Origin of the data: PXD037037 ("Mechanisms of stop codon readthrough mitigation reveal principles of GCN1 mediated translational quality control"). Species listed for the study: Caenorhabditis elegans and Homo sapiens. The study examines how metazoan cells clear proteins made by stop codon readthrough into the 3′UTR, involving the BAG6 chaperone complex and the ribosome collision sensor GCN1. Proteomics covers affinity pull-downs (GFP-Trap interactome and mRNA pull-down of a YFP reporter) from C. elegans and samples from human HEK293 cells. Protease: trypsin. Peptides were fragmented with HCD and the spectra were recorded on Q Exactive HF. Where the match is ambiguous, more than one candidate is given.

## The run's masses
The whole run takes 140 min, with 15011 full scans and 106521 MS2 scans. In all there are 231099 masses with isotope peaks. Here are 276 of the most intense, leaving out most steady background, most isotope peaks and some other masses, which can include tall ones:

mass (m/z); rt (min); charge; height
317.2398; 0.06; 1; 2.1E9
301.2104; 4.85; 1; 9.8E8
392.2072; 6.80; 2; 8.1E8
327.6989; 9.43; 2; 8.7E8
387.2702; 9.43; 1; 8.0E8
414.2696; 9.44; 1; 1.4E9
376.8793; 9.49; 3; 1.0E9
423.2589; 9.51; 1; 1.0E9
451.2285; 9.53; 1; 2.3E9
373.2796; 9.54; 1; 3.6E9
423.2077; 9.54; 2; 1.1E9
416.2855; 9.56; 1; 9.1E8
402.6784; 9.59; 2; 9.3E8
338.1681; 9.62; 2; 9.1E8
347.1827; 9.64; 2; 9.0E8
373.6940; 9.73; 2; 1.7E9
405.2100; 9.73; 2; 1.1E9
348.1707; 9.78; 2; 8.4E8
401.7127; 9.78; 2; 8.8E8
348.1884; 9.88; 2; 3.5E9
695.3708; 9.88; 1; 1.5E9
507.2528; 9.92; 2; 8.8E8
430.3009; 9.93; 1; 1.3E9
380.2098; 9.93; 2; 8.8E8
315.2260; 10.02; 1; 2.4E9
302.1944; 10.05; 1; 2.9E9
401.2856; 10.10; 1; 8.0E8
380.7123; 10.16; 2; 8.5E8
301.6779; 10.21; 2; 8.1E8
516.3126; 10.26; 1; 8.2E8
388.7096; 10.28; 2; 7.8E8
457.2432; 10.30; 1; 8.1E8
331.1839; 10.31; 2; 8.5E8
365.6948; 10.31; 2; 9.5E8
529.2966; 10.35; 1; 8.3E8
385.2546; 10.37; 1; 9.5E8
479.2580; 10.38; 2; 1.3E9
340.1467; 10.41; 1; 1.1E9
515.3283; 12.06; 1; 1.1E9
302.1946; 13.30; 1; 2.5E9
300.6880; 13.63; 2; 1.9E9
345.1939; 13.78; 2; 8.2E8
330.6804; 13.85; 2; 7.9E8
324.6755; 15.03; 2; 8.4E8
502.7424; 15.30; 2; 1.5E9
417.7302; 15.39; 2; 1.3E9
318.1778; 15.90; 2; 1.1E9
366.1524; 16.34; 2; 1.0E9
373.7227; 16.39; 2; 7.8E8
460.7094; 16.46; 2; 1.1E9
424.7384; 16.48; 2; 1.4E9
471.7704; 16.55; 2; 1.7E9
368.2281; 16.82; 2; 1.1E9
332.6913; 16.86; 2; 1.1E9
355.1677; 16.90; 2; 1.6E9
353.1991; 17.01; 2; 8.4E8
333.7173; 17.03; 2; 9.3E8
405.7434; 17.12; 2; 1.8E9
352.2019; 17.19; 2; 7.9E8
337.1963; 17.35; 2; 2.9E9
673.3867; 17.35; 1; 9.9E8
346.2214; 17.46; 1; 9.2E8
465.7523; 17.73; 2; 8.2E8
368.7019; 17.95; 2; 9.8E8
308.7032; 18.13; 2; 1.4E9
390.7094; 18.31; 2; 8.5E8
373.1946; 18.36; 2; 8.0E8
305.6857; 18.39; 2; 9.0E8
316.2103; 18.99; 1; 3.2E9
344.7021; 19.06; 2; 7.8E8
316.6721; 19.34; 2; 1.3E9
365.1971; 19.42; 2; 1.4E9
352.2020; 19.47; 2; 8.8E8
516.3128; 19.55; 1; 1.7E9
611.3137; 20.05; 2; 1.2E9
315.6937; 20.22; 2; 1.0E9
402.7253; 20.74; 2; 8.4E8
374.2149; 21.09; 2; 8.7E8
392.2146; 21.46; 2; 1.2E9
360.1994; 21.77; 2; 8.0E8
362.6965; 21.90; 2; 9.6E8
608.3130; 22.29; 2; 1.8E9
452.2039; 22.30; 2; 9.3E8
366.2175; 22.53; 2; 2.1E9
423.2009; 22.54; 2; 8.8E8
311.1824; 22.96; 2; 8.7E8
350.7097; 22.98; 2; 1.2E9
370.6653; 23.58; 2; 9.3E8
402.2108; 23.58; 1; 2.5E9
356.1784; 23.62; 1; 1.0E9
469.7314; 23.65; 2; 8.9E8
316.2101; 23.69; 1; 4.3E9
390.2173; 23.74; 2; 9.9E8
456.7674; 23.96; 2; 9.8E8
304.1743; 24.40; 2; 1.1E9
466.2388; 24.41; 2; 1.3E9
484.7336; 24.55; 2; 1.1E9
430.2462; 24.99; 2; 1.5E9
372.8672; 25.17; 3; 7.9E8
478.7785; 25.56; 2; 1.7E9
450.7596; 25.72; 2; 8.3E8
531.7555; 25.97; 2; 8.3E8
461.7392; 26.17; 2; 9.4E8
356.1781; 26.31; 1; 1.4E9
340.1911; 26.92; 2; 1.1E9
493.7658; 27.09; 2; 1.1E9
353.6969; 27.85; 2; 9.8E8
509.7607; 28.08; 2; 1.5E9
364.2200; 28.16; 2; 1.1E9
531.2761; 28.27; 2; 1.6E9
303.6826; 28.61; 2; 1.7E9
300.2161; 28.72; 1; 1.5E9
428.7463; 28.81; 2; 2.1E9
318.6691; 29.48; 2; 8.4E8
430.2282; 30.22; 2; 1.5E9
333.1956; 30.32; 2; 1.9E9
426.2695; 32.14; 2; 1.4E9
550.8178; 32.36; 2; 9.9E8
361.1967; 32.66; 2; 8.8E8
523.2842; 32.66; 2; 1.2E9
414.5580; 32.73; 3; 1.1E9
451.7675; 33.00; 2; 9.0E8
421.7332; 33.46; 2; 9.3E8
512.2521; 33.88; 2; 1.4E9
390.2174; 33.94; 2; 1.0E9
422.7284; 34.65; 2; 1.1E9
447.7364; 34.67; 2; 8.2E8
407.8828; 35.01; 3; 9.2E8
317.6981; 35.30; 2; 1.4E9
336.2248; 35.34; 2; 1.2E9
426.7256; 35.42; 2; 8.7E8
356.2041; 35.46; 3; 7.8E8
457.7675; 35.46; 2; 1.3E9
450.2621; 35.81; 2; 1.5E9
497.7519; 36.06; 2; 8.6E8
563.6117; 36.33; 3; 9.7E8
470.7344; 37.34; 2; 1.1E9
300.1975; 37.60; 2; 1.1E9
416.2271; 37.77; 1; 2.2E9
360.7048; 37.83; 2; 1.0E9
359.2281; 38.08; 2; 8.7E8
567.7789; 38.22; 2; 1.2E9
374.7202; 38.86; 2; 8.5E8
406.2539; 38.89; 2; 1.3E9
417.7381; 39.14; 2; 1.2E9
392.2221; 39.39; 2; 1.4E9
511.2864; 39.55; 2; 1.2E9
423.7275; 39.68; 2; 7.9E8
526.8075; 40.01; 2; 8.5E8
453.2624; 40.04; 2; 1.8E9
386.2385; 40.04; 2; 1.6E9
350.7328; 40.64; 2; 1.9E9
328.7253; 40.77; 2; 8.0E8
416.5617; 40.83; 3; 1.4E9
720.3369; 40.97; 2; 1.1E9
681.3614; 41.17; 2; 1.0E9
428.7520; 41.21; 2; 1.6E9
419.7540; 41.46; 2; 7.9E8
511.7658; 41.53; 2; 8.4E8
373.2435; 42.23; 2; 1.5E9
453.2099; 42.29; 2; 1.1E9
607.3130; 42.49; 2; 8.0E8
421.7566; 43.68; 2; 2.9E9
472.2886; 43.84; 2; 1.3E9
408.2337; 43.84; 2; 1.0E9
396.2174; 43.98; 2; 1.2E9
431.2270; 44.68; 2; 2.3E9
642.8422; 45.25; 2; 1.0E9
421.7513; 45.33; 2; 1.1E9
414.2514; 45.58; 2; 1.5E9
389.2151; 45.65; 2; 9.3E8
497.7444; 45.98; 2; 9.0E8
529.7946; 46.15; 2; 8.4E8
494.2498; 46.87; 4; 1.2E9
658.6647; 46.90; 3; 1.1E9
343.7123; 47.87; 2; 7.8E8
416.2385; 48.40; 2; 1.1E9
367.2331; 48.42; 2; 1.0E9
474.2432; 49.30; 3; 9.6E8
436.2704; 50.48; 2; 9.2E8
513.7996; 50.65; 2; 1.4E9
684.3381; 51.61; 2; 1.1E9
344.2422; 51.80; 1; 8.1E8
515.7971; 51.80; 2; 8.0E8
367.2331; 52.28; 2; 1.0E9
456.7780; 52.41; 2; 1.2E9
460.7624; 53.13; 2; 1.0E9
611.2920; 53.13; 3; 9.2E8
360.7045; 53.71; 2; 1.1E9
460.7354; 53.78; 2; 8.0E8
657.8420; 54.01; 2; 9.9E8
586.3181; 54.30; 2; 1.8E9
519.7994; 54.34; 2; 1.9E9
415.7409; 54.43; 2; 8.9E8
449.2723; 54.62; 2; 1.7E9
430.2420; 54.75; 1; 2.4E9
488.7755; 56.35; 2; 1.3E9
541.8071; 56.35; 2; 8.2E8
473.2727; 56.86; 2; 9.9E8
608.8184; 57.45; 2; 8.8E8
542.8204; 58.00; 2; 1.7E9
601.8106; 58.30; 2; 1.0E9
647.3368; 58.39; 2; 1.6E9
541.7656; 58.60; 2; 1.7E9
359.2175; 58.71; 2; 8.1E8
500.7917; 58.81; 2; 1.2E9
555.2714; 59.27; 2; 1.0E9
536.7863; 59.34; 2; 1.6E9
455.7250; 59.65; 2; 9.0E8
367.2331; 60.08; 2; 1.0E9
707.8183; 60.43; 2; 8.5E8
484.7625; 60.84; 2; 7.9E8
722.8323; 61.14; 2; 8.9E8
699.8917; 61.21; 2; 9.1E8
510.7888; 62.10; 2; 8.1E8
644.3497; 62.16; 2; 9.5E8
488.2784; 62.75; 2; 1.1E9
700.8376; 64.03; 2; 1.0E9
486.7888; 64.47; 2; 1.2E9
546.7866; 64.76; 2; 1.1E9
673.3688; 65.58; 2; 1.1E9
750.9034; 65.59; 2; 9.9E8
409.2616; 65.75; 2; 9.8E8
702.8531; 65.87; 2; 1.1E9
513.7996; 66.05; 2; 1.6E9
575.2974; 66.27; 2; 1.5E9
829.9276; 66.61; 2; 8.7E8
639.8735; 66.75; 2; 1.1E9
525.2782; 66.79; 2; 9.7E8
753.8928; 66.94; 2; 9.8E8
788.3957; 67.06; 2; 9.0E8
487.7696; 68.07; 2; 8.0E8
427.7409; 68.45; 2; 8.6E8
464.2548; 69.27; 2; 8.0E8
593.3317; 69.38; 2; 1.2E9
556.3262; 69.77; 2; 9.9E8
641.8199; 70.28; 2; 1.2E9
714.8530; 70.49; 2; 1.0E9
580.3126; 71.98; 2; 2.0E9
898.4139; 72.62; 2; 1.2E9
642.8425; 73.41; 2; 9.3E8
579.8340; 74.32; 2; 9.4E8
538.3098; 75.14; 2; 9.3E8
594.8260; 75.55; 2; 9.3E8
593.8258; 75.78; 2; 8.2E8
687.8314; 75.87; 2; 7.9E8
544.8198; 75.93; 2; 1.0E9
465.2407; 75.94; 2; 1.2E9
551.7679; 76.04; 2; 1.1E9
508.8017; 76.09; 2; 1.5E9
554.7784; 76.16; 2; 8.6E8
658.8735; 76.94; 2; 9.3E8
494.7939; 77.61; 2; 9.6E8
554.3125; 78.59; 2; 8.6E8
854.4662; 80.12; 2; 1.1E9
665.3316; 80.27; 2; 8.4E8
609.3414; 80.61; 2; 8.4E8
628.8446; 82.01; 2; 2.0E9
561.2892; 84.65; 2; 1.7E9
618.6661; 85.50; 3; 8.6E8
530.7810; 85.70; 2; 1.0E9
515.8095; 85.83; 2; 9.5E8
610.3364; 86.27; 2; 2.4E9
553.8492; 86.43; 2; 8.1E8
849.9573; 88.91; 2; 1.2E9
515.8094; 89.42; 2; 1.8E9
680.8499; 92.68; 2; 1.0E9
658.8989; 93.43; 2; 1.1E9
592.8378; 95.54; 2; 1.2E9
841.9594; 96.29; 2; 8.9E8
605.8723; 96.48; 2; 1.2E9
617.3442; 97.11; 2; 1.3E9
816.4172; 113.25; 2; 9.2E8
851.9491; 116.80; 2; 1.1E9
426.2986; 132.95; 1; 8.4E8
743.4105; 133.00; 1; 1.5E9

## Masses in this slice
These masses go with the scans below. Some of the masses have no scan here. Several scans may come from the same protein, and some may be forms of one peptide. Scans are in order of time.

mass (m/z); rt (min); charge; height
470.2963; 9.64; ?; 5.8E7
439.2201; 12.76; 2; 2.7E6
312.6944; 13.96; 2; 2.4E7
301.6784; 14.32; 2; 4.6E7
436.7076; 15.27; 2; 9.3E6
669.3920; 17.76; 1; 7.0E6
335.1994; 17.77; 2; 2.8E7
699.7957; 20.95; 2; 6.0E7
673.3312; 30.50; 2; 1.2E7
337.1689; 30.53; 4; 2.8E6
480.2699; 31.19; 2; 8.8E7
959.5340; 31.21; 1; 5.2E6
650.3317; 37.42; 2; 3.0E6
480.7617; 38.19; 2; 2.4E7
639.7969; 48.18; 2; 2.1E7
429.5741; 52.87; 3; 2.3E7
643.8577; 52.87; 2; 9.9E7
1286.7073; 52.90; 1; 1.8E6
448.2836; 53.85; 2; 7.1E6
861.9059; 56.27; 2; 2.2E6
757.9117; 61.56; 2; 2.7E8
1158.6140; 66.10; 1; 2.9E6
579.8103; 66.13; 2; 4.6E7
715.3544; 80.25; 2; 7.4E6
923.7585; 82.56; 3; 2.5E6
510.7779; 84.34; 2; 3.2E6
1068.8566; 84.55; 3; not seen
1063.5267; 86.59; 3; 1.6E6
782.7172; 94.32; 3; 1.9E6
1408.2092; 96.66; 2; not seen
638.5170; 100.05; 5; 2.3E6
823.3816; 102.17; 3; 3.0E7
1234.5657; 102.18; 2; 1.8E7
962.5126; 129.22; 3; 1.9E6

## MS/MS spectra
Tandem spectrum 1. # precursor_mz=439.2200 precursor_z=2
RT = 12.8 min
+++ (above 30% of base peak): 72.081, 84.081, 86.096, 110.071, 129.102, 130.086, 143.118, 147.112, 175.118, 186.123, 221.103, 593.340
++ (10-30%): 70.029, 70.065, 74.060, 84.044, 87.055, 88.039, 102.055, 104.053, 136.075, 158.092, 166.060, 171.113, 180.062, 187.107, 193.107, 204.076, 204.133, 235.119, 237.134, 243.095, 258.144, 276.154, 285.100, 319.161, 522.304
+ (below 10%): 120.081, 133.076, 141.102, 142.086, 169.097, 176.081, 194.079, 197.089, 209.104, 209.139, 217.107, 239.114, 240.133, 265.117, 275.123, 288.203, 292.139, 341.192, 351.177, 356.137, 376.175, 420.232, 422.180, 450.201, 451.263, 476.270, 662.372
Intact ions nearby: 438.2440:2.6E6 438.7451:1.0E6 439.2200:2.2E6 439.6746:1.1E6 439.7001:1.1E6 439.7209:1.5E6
Peak identities:
86.096 → immonium L/I
104.053 → immonium M
110.071 → immonium H
136.075 → immonium Y
158.092 → y1-NH3
175.118 → y1
221.103 → b2-CH4SO
285.100 → b2
288.203 → y2
292.139 → b3-CH4SO
356.137 → b3
451.263 → y3
522.304 → y4
593.340 → y5
Best candidate: M(+15.99)HAAYIR
Confidence: favoured, 75%

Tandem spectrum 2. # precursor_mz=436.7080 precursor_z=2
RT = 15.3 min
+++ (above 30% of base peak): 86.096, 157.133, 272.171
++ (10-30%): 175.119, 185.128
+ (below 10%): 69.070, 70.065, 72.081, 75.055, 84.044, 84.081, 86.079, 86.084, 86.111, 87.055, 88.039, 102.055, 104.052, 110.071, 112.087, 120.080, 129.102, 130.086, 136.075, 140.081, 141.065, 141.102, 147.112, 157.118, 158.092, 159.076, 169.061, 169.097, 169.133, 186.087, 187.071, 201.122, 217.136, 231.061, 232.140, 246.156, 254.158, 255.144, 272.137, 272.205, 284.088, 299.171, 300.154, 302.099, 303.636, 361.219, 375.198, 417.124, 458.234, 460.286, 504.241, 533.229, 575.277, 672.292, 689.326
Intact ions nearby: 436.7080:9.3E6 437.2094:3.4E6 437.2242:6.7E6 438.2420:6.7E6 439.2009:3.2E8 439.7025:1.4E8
Peak identities:
70.065 → immonium P
86.096 → immonium L/I
88.039 → immonium D
112.087 → immonium R-NH3
157.133 → a2
158.092 → y1-NH3
159.076 → internal-AD-CO
175.119 → y1
185.128 → b2
187.071 → internal-AD
231.061 → internal-DD
254.158 → y2-H2O
255.144 → y2-NH3
272.171 → y2
300.154 → b3
302.099 → internal-ADD
417.124 → internal-DDAD
458.234 → y4
Best candidate: IADDADPR
Confidence: probable, 95%

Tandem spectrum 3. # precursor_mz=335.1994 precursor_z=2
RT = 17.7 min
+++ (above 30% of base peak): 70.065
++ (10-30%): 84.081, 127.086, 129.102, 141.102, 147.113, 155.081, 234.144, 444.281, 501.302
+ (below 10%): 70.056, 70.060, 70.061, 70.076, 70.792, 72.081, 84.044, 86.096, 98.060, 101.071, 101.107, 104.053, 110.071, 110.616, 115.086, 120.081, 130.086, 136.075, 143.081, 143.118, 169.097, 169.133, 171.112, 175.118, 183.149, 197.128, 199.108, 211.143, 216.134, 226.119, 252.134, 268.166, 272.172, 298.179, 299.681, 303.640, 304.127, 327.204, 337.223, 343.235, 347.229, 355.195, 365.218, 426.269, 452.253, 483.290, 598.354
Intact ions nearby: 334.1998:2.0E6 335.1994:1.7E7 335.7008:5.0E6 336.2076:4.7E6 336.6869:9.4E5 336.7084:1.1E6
Peak identities:
70.065 → immonium P
84.081 → immonium K-NH3
86.096 → immonium L/I
101.107 → immonium K
127.086 → internal-PG-CO
129.102 → y1-H2O
130.086 → y1-NH3
141.102 → a2
147.113 → y1
155.081 → internal-PG
169.097 → b2
183.149 → internal-PL-CO
211.143 → internal-PL
216.134 → y2-H2O
226.119 → b3
234.144 → y2
252.134 → internal-PGP
268.166 → internal-GPL
299.681 → y6 2+
347.229 → y3
355.195 → internal-GPLS
365.218 → internal-PGPL
426.269 → y4-H2O
444.281 → y4
483.290 → y5-H2O
501.302 → y5
598.354 → y6
Best candidate: APGPLSK
Confidence: secure, 99%

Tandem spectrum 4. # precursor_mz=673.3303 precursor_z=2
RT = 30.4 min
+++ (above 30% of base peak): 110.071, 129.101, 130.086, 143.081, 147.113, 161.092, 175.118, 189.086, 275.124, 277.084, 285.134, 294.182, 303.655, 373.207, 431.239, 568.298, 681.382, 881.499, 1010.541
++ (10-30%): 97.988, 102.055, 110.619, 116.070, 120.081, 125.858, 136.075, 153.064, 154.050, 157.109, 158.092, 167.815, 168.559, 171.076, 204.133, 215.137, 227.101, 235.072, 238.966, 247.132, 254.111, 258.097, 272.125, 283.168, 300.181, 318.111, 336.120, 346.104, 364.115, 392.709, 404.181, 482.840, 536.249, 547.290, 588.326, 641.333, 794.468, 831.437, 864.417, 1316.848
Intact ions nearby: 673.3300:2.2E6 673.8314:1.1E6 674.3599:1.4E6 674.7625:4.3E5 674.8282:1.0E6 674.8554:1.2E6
Peak identities:
102.055 → immonium E
110.071 → immonium H
120.081 → immonium F
129.101 → y1-H2O
130.086 → y1-NH3
147.113 → y1
161.092 → a2
171.076 → b2-H2O
189.086 → b2
235.072 → internal-SM(+15.99)
247.132 → internal-HH-CO
272.125 → b3-CH4SO
275.124 → internal-HH
277.084 → internal-M(+15.99)E
285.134 → internal-HF
294.182 → y2
318.111 → b3-H2O
336.120 → b3
346.104 → internal-SM(+15.99)E-H2O
364.115 → internal-SM(+15.99)E
431.239 → y3
568.298 → y4
641.333 → prec-CH4SO 2+
681.382 → y5
794.468 → y6
881.499 → y7
1010.541 → y8
Best candidate: TSM(+15.99)ESLIHHFK
Confidence: secure, 99%

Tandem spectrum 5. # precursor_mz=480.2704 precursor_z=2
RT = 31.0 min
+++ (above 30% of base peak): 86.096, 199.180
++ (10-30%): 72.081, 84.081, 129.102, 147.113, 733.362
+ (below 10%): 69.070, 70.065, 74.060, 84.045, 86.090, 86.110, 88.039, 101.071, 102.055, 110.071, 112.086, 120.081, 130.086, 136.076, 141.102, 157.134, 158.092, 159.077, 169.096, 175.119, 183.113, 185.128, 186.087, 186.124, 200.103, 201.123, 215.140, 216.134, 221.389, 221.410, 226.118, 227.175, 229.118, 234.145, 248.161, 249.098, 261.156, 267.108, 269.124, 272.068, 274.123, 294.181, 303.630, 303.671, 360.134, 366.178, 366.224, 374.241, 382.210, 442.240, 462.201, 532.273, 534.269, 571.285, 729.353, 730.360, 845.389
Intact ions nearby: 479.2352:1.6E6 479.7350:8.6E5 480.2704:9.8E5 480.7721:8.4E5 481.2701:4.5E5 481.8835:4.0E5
Peak identities:
84.045 → immonium Q-NH3
84.081 → immonium K-NH3
86.096 → immonium L/I
101.071 → immonium Q
129.102 → y1-H2O
130.086 → y1-NH3
147.113 → y1
157.134 → internal-IA-CO
185.128 → internal-IA
199.180 → a2
200.103 → internal-AQ
227.175 → b2
261.156 → y2
274.123 → internal-C(+57.02)L
360.134 → internal-AQC(+57.02)
374.241 → y3
534.269 → y4
733.362 → y6
Best candidate: IIAQC(+57.02)LNK
Confidence: secure, 98%

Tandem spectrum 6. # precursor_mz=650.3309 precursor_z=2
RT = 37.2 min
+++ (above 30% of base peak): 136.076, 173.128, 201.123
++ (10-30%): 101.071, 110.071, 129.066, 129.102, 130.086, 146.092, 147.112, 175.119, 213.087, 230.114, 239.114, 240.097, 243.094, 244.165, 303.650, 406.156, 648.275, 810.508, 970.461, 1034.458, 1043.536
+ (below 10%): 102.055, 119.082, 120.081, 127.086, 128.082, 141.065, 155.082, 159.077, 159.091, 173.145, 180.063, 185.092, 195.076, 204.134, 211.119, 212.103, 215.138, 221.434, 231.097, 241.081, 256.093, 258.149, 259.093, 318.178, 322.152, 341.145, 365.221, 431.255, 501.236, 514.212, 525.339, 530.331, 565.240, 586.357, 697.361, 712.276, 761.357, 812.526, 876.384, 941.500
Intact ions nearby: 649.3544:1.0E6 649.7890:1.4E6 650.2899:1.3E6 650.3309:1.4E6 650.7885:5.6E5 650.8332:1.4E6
Peak identities:
101.071 → a1
102.055 → immonium E
129.102 → y1-H2O
130.086 → y1-NH3
147.112 → y1
204.134 → y2
239.114 → b2-H2O
240.097 → b2-NH3
318.178 → y3
431.255 → y4
530.331 → y5
1043.536 → y10
Best candidate: QQPDTEAVLNGK
Confidence: secure, 99%

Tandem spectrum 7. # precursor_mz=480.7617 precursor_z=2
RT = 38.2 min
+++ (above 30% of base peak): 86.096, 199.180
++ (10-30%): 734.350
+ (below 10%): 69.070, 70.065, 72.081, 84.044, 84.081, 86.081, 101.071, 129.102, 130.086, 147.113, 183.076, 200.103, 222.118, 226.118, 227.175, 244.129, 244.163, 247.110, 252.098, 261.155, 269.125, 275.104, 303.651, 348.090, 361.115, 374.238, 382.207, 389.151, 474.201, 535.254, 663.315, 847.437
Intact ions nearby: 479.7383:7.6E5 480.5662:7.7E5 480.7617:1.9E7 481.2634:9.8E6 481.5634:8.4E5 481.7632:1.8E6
Against scan 5, this peptide measures about 0.98 Da heavier. Shared peaks include scan 5's b2, y1, y2 and y3. Shifted by that mass: that scan's y6 to 734.350.
Peak identities:
84.081 → immonium K-NH3
86.096 → immonium L/I
129.102 → y1-H2O
130.086 → y1-NH3
147.113 → y1
199.180 → a2
227.175 → b2
244.129 → y2-NH3
261.155 → y2
361.115 → internal-AQ(+0.98)C(+57.02)
374.238 → y3
474.201 → internal-IAQ(+0.98)C(+57.02)
663.315 → y5
734.350 → y6
847.437 → y7
Best candidate: IIAQ(+0.98)C(+57.02)LNK
Confidence: favoured, 80%
Next best: IIAQC(+57.02)LN(+0.98)K, outside chance, 15%
These differ only in where the modification sits.

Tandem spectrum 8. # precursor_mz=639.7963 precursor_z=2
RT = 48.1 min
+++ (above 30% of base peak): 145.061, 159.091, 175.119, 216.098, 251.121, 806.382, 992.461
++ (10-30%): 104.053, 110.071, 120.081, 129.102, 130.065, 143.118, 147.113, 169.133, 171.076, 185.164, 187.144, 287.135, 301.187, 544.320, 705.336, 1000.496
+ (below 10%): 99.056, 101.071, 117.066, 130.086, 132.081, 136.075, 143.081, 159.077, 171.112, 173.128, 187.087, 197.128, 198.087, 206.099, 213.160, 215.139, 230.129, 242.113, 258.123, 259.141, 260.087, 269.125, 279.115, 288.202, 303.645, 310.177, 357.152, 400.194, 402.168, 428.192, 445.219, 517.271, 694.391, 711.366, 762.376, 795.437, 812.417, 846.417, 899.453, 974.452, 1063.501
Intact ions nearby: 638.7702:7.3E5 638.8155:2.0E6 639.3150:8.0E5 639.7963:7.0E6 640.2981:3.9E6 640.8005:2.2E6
Peak identities:
101.071 → immonium Q
117.066 → a2
143.081 → internal-AA
145.061 → b2
159.091 → immonium W
175.119 → y1
198.087 → b3-H2O
216.098 → b3
230.129 → internal-AW-CO
258.123 → internal-AW
259.141 → a4
269.125 → b4-H2O
287.135 → b4
288.202 → y2
705.336 → y5
806.382 → y6
974.452 → y7-H2O
992.461 → y7
1063.501 → y8
Best candidate: SGAAWTC(+57.02)QQ(+0.98)LR
Confidence: uncertain, 55%
Next best: SGAAWTC(+57.02)Q(+0.98)QLR, uncertain, 45%
These differ only in where the modification sits.

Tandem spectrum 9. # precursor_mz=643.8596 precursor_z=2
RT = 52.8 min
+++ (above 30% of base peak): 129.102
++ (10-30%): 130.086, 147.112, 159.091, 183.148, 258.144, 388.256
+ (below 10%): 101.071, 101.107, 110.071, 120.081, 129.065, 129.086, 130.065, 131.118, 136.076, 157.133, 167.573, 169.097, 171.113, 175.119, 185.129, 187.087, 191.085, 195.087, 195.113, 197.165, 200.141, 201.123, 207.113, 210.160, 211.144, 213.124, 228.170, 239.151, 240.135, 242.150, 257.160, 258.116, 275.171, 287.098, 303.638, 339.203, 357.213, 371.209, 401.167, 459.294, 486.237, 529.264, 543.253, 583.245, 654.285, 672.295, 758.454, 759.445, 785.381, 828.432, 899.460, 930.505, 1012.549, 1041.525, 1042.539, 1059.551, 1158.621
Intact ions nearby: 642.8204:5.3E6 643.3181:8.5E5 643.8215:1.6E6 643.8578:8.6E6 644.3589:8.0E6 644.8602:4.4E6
Peak identities:
101.071 → immonium Q
101.107 → a1
129.102 → y1-H2O
130.086 → y1-NH3
147.112 → y1
159.091 → immonium W
210.160 → b2-H2O
211.144 → b2-NH3
228.170 → b2
257.160 → y2-H2O
258.144 → y2-NH3
275.171 → y2
339.203 → b3-H2O
357.213 → b3
371.209 → internal-IWA
388.256 → y3
401.167 → internal-VEGD
459.294 → y4
486.237 → internal-DIWA
529.264 → b5
758.454 → y6
828.432 → b7
899.460 → b8
930.505 → y8
1012.549 → b9
1041.525 → y9-H2O
1042.539 → y9-NH3
1059.551 → y9
1158.621 → y10
Best candidate: KVEGDIWALQK
Confidence: secure, 99%

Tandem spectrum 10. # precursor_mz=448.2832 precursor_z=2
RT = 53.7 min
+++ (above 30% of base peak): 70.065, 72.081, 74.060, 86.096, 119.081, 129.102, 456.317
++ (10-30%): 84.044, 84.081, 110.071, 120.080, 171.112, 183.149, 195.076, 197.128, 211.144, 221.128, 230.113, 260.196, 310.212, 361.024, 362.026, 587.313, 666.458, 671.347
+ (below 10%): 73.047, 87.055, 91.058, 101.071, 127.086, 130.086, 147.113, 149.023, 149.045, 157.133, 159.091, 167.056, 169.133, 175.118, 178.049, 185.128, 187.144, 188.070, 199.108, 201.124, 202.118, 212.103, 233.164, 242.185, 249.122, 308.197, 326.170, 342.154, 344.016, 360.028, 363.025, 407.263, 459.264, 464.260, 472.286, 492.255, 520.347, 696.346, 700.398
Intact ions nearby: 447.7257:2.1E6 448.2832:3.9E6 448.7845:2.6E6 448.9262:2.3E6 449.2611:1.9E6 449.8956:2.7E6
Peak identities:
70.065 → immonium P
72.081 → immonium V
74.060 → a1
84.044 → immonium Q-NH3
84.081 → immonium K-NH3
86.096 → immonium L/I
101.071 → immonium Q
129.102 → y1-H2O
130.086 → y1-NH3
147.113 → y1
169.133 → internal-PV-CO
183.149 → internal-PI-CO
197.128 → internal-PV
202.118 → a2
211.144 → internal-PI
212.103 → b2-H2O
230.113 → b2
242.185 → y2-H2O
260.196 → y2
308.197 → internal-PIP
310.212 → internal-IPV
407.263 → internal-PIPV
456.317 → y4
520.347 → internal-PIPVL
666.458 → y6
Best candidate: TQPIPVLK
Confidence: probable, 95%

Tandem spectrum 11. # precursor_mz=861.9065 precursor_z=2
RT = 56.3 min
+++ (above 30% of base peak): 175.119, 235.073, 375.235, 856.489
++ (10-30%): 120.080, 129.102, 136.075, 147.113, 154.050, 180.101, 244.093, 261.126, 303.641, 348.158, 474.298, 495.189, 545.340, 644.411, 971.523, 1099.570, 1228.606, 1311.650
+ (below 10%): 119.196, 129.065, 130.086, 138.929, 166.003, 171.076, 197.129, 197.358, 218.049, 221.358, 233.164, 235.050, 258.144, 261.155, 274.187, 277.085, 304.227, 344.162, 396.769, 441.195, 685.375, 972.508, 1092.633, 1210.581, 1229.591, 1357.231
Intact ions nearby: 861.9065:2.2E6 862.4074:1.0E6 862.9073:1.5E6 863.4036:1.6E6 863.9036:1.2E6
Peak identities:
171.076 → b2-CH4SO
175.119 → y1
235.073 → b2
244.093 → internal-QD
261.126 → internal-M(+15.99)L
274.187 → y2
277.085 → internal-M(+15.99)E
348.158 → b3
375.235 → y3
474.298 → y4
495.189 → b4
545.340 → y5
644.411 → y6
856.489 → y8
971.523 → y9
1099.570 → y10
1228.606 → y11
1311.650 → y12-CH4SO
Best candidate: SM(+15.99)LM(+15.99)EQDPDVAVTVR
Confidence: secure, 99%

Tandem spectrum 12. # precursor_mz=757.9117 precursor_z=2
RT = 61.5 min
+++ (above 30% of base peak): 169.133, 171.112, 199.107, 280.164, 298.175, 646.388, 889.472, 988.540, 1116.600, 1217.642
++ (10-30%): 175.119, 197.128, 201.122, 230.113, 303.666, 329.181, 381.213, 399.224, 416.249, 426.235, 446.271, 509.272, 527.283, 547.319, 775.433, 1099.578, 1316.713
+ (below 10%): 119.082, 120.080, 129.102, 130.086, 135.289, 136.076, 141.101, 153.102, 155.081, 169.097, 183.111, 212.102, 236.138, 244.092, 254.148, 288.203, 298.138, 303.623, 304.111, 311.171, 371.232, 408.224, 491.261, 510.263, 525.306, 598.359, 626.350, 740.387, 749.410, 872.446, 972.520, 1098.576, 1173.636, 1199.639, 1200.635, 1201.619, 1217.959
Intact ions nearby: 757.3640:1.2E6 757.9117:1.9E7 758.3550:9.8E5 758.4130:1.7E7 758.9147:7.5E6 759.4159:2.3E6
Peak identities:
169.133 → internal-PV-CO
171.112 → a2
175.119 → y1
183.111 → internal-VT-H2O
197.128 → internal-PV
199.107 → b2
201.122 → internal-VT
212.102 → internal-TQ-H2O
230.113 → internal-TQ
244.092 → internal-NE
280.164 → b3-H2O
288.203 → y2
298.175 → b3
311.171 → internal-VTQ-H2O
329.181 → internal-VTQ
381.213 → b4-H2O
399.224 → b4
426.235 → internal-PVTQ
446.271 → y4
509.272 → b5-H2O
525.306 → internal-PVTQV
527.283 → b5
547.319 → y5
598.359 → a6
626.350 → b6
646.388 → y6
740.387 → b7
775.433 → y7
872.446 → y8-NH3
889.472 → y8
988.540 → y9
1099.578 → y10-NH3
1116.600 → y10
1199.639 → y11-H2O
1200.635 → y11-H2O 13C
1217.642 → y11
1316.713 → y12
Best candidate: TPVTQVNEVTGTLR
Confidence: secure, 99%

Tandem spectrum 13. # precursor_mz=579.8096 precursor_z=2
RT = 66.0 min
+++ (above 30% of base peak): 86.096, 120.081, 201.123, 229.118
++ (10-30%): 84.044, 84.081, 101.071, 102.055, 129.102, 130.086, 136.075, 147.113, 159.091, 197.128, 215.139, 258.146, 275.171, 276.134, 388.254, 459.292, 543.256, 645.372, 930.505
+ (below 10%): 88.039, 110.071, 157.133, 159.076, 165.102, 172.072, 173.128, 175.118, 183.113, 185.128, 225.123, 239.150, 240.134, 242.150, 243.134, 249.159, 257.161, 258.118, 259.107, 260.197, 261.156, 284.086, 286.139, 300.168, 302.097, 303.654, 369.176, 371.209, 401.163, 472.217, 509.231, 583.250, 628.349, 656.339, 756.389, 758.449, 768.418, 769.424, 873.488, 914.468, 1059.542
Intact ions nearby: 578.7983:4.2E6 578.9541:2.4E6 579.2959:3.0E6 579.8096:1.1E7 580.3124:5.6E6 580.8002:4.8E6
Compared with scan 9, the neutral mass is about 128.10 Da lighter. Shared peaks include scan 9's y1, y2, y3, y4, y6, y8 and y9. Shifted by that mass: scan 9's b3 to 229.118 (b2 here), b5 to 401.163 (b4 here).
Peak identities:
84.044 → immonium E-H2O
84.081 → immonium K-NH3
86.096 → immonium L/I
88.039 → immonium D
101.071 → immonium Q
102.055 → immonium E
129.102 → y1-H2O
130.086 → y1-NH3
147.113 → y1
157.133 → internal-AL-CO
159.091 → immonium W
185.128 → internal-AL
201.123 → a2
229.118 → b2
242.150 → internal-LQ
257.161 → y2-H2O
258.146 → a3
275.171 → y2
284.086 → internal-EGD-H2O
286.139 → b3
302.097 → internal-EGD
371.209 → internal-IWA
388.254 → y3
401.163 → b4
459.292 → y4
472.217 → internal-GDIW
628.349 → y5-NH3
645.372 → y5
758.449 → y6
873.488 → y7
930.505 → y8
1059.542 → y9
Best candidate: VEGDIWALQK
Confidence: secure, 99%

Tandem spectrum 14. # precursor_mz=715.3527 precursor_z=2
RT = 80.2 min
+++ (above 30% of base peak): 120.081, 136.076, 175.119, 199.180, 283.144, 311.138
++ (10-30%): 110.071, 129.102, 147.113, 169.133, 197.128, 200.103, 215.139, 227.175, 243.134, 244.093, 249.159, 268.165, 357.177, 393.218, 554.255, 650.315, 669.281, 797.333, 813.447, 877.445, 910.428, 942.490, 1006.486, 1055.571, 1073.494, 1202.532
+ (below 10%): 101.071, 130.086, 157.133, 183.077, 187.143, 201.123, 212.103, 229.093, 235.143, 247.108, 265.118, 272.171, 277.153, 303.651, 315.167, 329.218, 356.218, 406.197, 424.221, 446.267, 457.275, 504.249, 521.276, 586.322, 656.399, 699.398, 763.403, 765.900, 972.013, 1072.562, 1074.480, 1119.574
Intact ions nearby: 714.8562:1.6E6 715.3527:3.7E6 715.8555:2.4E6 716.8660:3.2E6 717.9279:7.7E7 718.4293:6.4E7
Peak identities:
101.071 → immonium Q
120.081 → immonium F
129.102 → y1-H2O
130.086 → y1-NH3
136.076 → immonium Y
147.113 → y1
215.139 → internal-LE-CO
243.134 → internal-LE
244.093 → internal-EN
249.159 → internal-YL-CO
277.153 → internal-YL
283.144 → a2
311.138 → b2
329.218 → y3-CH4SO
357.177 → internal-LEN
393.218 → y3
406.197 → internal-YLE
424.221 → b3
457.275 → y4-CH4SO
504.249 → y4-NH3
521.276 → y4
586.322 → y5-CH4SO
650.315 → y5
763.403 → y6
813.447 → y7-CH4SO
877.445 → y7
942.490 → y8-CH4SO
1006.486 → y8
1055.571 → y9-CH4SO
1119.574 → y9
Best candidate: FYLENLEQM(+15.99)VK
Confidence: secure, 99%

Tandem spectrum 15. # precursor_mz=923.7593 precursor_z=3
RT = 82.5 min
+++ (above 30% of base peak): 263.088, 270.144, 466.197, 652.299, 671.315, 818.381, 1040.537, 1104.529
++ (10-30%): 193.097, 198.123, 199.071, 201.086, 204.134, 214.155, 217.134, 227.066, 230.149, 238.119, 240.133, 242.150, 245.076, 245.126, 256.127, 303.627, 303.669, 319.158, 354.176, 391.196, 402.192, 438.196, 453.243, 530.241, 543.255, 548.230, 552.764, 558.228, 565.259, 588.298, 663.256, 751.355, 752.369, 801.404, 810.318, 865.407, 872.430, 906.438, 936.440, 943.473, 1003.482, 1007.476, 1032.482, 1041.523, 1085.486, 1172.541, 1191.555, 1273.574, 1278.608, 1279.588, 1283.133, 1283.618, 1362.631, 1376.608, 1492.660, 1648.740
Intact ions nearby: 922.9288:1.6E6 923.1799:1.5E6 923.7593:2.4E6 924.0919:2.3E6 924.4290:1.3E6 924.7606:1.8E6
Peak identities:
201.086 → internal-AE
204.134 → y2
217.134 → internal-FP-CO
238.119 → internal-SPA-H2O
240.133 → internal-PAA
245.126 → internal-FP
256.127 → internal-SPA
319.158 → y3
354.176 → internal-PAAN
453.243 → internal-PAANV
466.197 → y4
543.255 → b10-H2O 2+
548.230 → y5-NH3
552.764 → y11 2+
558.228 → b5
565.259 → y5
588.298 → y6-CH4SO
652.299 → y6
671.315 → b6
751.355 → y7
801.404 → y8-CH4SO
818.381 → b7
865.407 → y8
936.440 → y9
1007.476 → y10
1040.537 → y11-CH4SO
1085.486 → b10-H2O
1104.529 → y11
1172.541 → b11-H2O
1191.555 → y12
1273.574 → b12-H2O
1278.608 → y13
1362.631 → b13
1648.740 → y17-H2O
Best candidate: DASFHIFPSTSTAESSPAANVSVM(+15.99)DGK
Confidence: secure, 99%

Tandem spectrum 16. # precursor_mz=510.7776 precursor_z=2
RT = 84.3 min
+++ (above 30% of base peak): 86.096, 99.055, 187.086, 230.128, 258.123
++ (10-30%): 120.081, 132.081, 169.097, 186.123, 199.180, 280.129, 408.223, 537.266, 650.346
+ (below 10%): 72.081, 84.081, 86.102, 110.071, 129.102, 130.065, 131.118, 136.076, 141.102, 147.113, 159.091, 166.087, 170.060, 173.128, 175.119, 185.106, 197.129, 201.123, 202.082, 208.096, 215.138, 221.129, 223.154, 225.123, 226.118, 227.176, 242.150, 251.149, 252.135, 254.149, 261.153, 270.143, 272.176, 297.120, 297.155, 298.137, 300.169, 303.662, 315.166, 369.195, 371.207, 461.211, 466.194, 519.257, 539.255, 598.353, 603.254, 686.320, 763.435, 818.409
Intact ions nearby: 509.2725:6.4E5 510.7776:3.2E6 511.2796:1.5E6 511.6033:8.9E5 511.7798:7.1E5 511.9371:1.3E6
Peak identities:
86.096 → immonium L/I
120.081 → immonium F
159.091 → immonium W
166.087 → y1
199.180 → internal-LL-CO
227.176 → internal-LL
230.128 → a2
258.123 → b2
272.176 → internal-WL-CO
297.155 → internal-EK(+57.02)-H2O
300.169 → internal-WL
315.166 → internal-EK(+57.02)
371.207 → b3
408.223 → y3
519.257 → y4-H2O
537.266 → y4
650.346 → y5
763.435 → y6
Best candidate: AWLLEK(+57.02)GF
Confidence: uncertain, 40%

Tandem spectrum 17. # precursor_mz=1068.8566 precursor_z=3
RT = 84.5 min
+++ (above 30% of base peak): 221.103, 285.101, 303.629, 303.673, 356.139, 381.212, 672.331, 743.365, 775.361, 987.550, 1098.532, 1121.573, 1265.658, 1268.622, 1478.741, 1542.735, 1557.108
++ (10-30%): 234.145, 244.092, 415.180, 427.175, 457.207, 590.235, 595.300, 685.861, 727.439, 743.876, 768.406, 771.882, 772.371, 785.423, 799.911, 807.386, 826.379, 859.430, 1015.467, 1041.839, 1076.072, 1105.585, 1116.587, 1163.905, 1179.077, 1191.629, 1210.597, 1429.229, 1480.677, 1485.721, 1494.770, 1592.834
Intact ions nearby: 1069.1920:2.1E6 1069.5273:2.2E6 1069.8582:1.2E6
Peak identities:
221.103 → b2-CH4SO
234.145 → y2
285.101 → b2
356.139 → b3
381.212 → y3
427.175 → b4
590.235 → b5
672.331 → y5
768.406 → y6-NH3
771.882 → y13 2+
775.361 → b14 2+
785.423 → y6
859.430 → b7
1015.467 → y8
1105.585 → b11-CH4SO
1210.597 → b22 2+
1268.622 → y11-CH4SO
1478.741 → y13-CH4SO
1542.735 → y13
Best candidate: M(+15.99)HAAYIRPGGVHQDLPLGLM(+15.99)DDIYQFSK
Confidence: probable, 90%

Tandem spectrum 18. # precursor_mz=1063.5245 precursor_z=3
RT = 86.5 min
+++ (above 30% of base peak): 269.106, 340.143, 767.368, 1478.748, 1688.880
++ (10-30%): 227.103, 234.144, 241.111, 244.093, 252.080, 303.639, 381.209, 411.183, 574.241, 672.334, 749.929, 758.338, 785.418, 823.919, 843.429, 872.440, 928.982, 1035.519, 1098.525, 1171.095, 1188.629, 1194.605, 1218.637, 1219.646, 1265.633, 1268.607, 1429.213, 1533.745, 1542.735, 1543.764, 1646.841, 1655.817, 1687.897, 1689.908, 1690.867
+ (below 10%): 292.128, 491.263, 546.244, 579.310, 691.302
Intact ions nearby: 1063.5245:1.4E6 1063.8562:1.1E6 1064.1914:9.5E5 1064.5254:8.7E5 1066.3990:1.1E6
Relative to scan 17, the neutral mass is about 16.00 Da lighter. The peaks in common include that scan's y2, y3, y5, y6 and y13. Moved by the same mass: scan 17's b2 to 269.106, b3 to 340.143, b4 to 411.183, b5 to 574.241, b7 to 843.429.
Peak identities:
234.144 → y2
241.111 → a2
244.093 → internal-QD
269.106 → b2
292.128 → internal-YQ
340.143 → b3
381.209 → y3
411.183 → b4
491.263 → y4-H2O
546.244 → a5
574.241 → b5
672.334 → y5
767.368 → b14 2+
785.418 → y6
823.919 → b15 2+
843.429 → b7
872.440 → b16 2+
928.982 → b17 2+
1268.607 → y11-CH4SO
1478.748 → y13-CH4SO
1533.745 → b14
1542.735 → y13
1646.841 → b15
1655.817 → y14
Best candidate: MHAAYIRPGGVHQDLPLGLM(+15.99)DDIYQFSK
Confidence: probable, 90%

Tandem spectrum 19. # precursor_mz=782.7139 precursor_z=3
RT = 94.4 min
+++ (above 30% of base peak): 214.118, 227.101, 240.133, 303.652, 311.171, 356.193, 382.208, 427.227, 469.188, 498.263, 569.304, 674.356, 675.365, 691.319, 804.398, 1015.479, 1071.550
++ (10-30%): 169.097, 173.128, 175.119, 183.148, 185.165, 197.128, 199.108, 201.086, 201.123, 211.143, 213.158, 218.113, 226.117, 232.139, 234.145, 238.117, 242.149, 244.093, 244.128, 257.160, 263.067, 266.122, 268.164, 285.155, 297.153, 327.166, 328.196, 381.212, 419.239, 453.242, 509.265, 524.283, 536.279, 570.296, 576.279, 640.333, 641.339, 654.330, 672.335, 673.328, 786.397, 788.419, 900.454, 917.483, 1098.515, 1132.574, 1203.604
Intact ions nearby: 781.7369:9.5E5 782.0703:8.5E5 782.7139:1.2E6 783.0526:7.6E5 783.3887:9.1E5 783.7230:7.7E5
Against scan 18, this peptide measures about 842.43 Da lighter. Shared peaks include scan 18's y2, y3 and y5. Moved by the same mass: that scan's b14 to 691.319 (b7 here), b15 to 804.398 (b8 here).
Peak identities:
214.118 → internal-GGV
234.145 → y2
268.164 → internal-PLG
311.171 → b4
381.212 → y3
509.265 → y4
536.279 → b11 2+
576.279 → b6
654.330 → y5-H2O
672.335 → y5
691.319 → b7
786.397 → b8-H2O
804.398 → b8
900.454 → y7
1015.479 → y8
1071.550 → b11
1098.515 → y9-CH4SO
Best candidate: PGGVHQDLPLGLM(+15.99)DDIYQFSK
Confidence: secure, 99%

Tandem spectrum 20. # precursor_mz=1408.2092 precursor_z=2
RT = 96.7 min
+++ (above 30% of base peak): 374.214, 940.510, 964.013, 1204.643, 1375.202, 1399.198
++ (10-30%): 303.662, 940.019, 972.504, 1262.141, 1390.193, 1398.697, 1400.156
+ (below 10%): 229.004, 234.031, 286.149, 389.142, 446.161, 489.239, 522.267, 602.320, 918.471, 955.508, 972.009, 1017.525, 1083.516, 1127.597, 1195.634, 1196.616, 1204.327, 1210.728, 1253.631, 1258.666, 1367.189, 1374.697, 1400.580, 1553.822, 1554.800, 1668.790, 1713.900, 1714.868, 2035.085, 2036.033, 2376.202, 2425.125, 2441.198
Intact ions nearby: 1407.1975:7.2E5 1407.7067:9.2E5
Peak identities: none made
Best candidate: no peptide assigned

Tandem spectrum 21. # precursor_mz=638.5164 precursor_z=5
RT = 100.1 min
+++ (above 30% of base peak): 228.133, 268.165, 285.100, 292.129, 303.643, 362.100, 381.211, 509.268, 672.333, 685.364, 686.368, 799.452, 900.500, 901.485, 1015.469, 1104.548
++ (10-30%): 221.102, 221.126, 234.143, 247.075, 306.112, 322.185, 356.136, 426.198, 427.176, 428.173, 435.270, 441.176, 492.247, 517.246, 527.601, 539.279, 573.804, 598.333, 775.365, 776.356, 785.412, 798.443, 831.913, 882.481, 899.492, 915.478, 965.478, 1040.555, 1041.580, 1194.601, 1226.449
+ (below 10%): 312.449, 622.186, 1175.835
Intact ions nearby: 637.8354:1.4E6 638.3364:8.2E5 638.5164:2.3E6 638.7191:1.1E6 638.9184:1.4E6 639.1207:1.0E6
Same neutral mass as scan 18, at another charge, but 14 min later. A modification may sit on another residue here, which would move the fragments between the two sites. Recurring here: scan 18's y2, y3, y5 and y6.
Peak identities:
221.102 → b2-CH4SO
234.143 → y2
268.165 → internal-PLG
285.100 → b2
356.136 → b3
362.100 → internal-MDD
381.211 → y3
427.176 → b4
492.247 → y4-NH3
509.268 → y4
517.246 → b14 3+
672.333 → y5
775.365 → b14 2+
785.412 → y6
831.913 → b15 2+
965.478 → b18 2+
1015.469 → y8
Best candidate: M(+15.99)HAAYIRPGGVHQDLPLGLMDDIYQFSK
Confidence: probable, 90%

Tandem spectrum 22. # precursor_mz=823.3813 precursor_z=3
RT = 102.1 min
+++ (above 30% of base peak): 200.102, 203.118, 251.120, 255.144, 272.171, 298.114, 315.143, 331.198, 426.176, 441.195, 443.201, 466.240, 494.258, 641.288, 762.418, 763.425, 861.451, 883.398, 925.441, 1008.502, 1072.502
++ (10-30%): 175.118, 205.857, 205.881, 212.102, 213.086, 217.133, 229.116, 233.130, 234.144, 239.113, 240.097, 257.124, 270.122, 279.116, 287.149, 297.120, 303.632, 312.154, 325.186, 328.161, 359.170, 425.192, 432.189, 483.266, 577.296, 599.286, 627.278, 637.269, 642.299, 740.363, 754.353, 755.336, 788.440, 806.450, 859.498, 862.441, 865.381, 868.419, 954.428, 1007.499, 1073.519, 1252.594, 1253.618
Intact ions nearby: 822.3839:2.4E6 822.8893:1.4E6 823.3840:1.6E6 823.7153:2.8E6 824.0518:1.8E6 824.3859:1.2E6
Peak identities:
234.144 → y2
287.149 → a2
298.114 → b2-NH3
312.154 → internal-PDV
315.143 → b2
328.161 → internal-AQQ
331.198 → y3
425.192 → b3-H2O
426.176 → b3-NH3
441.195 → internal-PDVE
443.201 → b3
494.258 → y4
577.296 → y5-CH4SO
627.278 → internal-PDVEW
637.269 → b5-H2O
641.288 → y5
740.363 → y6
754.353 → b6
865.381 → b7-H2O
868.419 → y8
883.398 → b7
925.441 → y9
1072.502 → y10
Best candidate: QWQPDVEWAQQFGGAVM(+15.99)YPSK
Confidence: secure, 99%

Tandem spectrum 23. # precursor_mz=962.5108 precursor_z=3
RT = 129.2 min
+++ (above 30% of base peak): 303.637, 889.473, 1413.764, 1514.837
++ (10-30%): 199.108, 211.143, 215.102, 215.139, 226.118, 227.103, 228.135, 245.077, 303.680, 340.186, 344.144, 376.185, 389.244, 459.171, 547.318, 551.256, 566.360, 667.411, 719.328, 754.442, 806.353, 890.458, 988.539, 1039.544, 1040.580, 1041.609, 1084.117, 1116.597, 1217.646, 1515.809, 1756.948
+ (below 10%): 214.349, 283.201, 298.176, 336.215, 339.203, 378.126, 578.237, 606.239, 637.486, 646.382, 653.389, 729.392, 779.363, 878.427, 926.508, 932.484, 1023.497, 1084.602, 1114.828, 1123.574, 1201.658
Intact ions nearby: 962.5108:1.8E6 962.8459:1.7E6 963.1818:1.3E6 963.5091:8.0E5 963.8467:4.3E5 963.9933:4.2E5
Compared with scan 12, this peptide measures about 1370.70 Da heavier. Recurring here: that scan's y5, y6, y8, y9, y10 and y11.
Peak identities:
199.108 → internal-TP
211.143 → internal-PL
215.102 → b2
215.139 → internal-TL
228.135 → internal-QV
245.077 → internal-ED
298.176 → internal-LSP
344.144 → b3
376.185 → internal-DFL
459.171 → b4
547.318 → y5
606.239 → b5
646.382 → y6
667.411 → internal-PLLGK(+57.02)T
719.328 → b6
806.353 → b7
889.473 → y8
926.508 → y17-H2O 2+
988.539 → y9
1040.580 → y19 2+
1116.597 → y10
1217.646 → y11
1413.764 → y13
1756.948 → y16
Best candidate: DVEDFLSPLLGK(+57.02)TPVTQVNEVTGTLR
Confidence: favoured, 70%

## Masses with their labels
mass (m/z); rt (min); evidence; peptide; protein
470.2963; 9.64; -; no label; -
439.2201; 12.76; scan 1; M(+15.99)HAAYIR (uncertain); NDUFS2, if the peptide is right
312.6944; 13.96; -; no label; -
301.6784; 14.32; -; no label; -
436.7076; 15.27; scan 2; IADDADPR; ZC3HAV1
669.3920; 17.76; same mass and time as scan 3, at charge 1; APGPLSK; TRIM28
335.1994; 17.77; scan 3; APGPLSK; TRIM28
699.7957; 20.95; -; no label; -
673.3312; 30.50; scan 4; TSM(+15.99)ESLIHHFK; NDUFS2
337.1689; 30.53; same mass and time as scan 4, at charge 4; TSM(+15.99)ESLIHHFK; NDUFS2
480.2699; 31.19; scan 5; IIAQC(+57.02)LNK; NDUFS2
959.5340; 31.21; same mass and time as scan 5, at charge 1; IIAQC(+57.02)LNK; NDUFS2
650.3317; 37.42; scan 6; QQPDTEAVLNGK; CLNS1A
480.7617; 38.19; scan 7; IIAQ(+0.98)C(+57.02)LNK (site uncertain); NDUFS2
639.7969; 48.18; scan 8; SGAAWTC(+57.02)QQ(+0.98)LR (site uncertain); MRPL47
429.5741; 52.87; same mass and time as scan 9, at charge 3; KVEGDIWALQK; MRPL49
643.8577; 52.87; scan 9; KVEGDIWALQK; MRPL49
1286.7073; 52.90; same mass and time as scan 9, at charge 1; KVEGDIWALQK; MRPL49
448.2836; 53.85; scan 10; TQPIPVLK; RSBN1
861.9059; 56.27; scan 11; SM(+15.99)LM(+15.99)EQDPDVAVTVR; NOC3L
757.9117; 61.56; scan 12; TPVTQVNEVTGTLR; MRPL49
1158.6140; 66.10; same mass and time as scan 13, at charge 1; VEGDIWALQK; MRPL49
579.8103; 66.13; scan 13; VEGDIWALQK; MRPL49
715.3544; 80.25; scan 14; FYLENLEQM(+15.99)VK; NOC3L
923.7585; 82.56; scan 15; DASFHIFPSTSTAESSPAANVSVM(+15.99)DGK; OSBPL6
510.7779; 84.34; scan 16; AWLLEK(+57.02)GF (only a guess); MRPL49, if the peptide is right
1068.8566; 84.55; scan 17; M(+15.99)HAAYIRPGGVHQDLPLGLM(+15.99)DDIYQFSK; NDUFS2
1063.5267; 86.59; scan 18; MHAAYIRPGGVHQDLPLGLM(+15.99)DDIYQFSK; NDUFS2
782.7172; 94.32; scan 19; PGGVHQDLPLGLM(+15.99)DDIYQFSK; NDUFS2
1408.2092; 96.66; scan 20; no label; -
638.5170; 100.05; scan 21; M(+15.99)HAAYIRPGGVHQDLPLGLMDDIYQFSK; NDUFS2
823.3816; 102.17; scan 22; QWQPDVEWAQQFGGAVM(+15.99)YPSK; NDUFS2
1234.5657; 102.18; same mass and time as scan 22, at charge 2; QWQPDVEWAQQFGGAVM(+15.99)YPSK; NDUFS2
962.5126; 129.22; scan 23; DVEDFLSPLLGK(+57.02)TPVTQVNEVTGTLR (uncertain); MRPL49, if the peptide is right

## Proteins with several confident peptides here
- Scans 4, 5, 7, 17, 18, 19, 21 and 22: 5 peptides of NADH dehydrogenase [ubiquinone] iron-sulfur protein 2, mitochondrial (NDUFS2, O75306, Homo sapiens). These scans cover residues 36-56, 222-249, 343-350 and 373-383 of its 463 residues. Scan 1 may belong here too.
- Scans 9, 12 and 13: 3 peptides of Large ribosomal subunit protein mL49 (MRPL49, Q13405, Homo sapiens). These scans cover residues 112-122 and 135-148 of its 166 residues. Scans 16 and 23 may belong here too.
- Scans 11 and 14: 2 peptides of Nucleolar complex protein 3 homolog (NOC3L, Q8WTT2, Homo sapiens). These scans cover residues 241-255 and 307-317 of its 800 residues.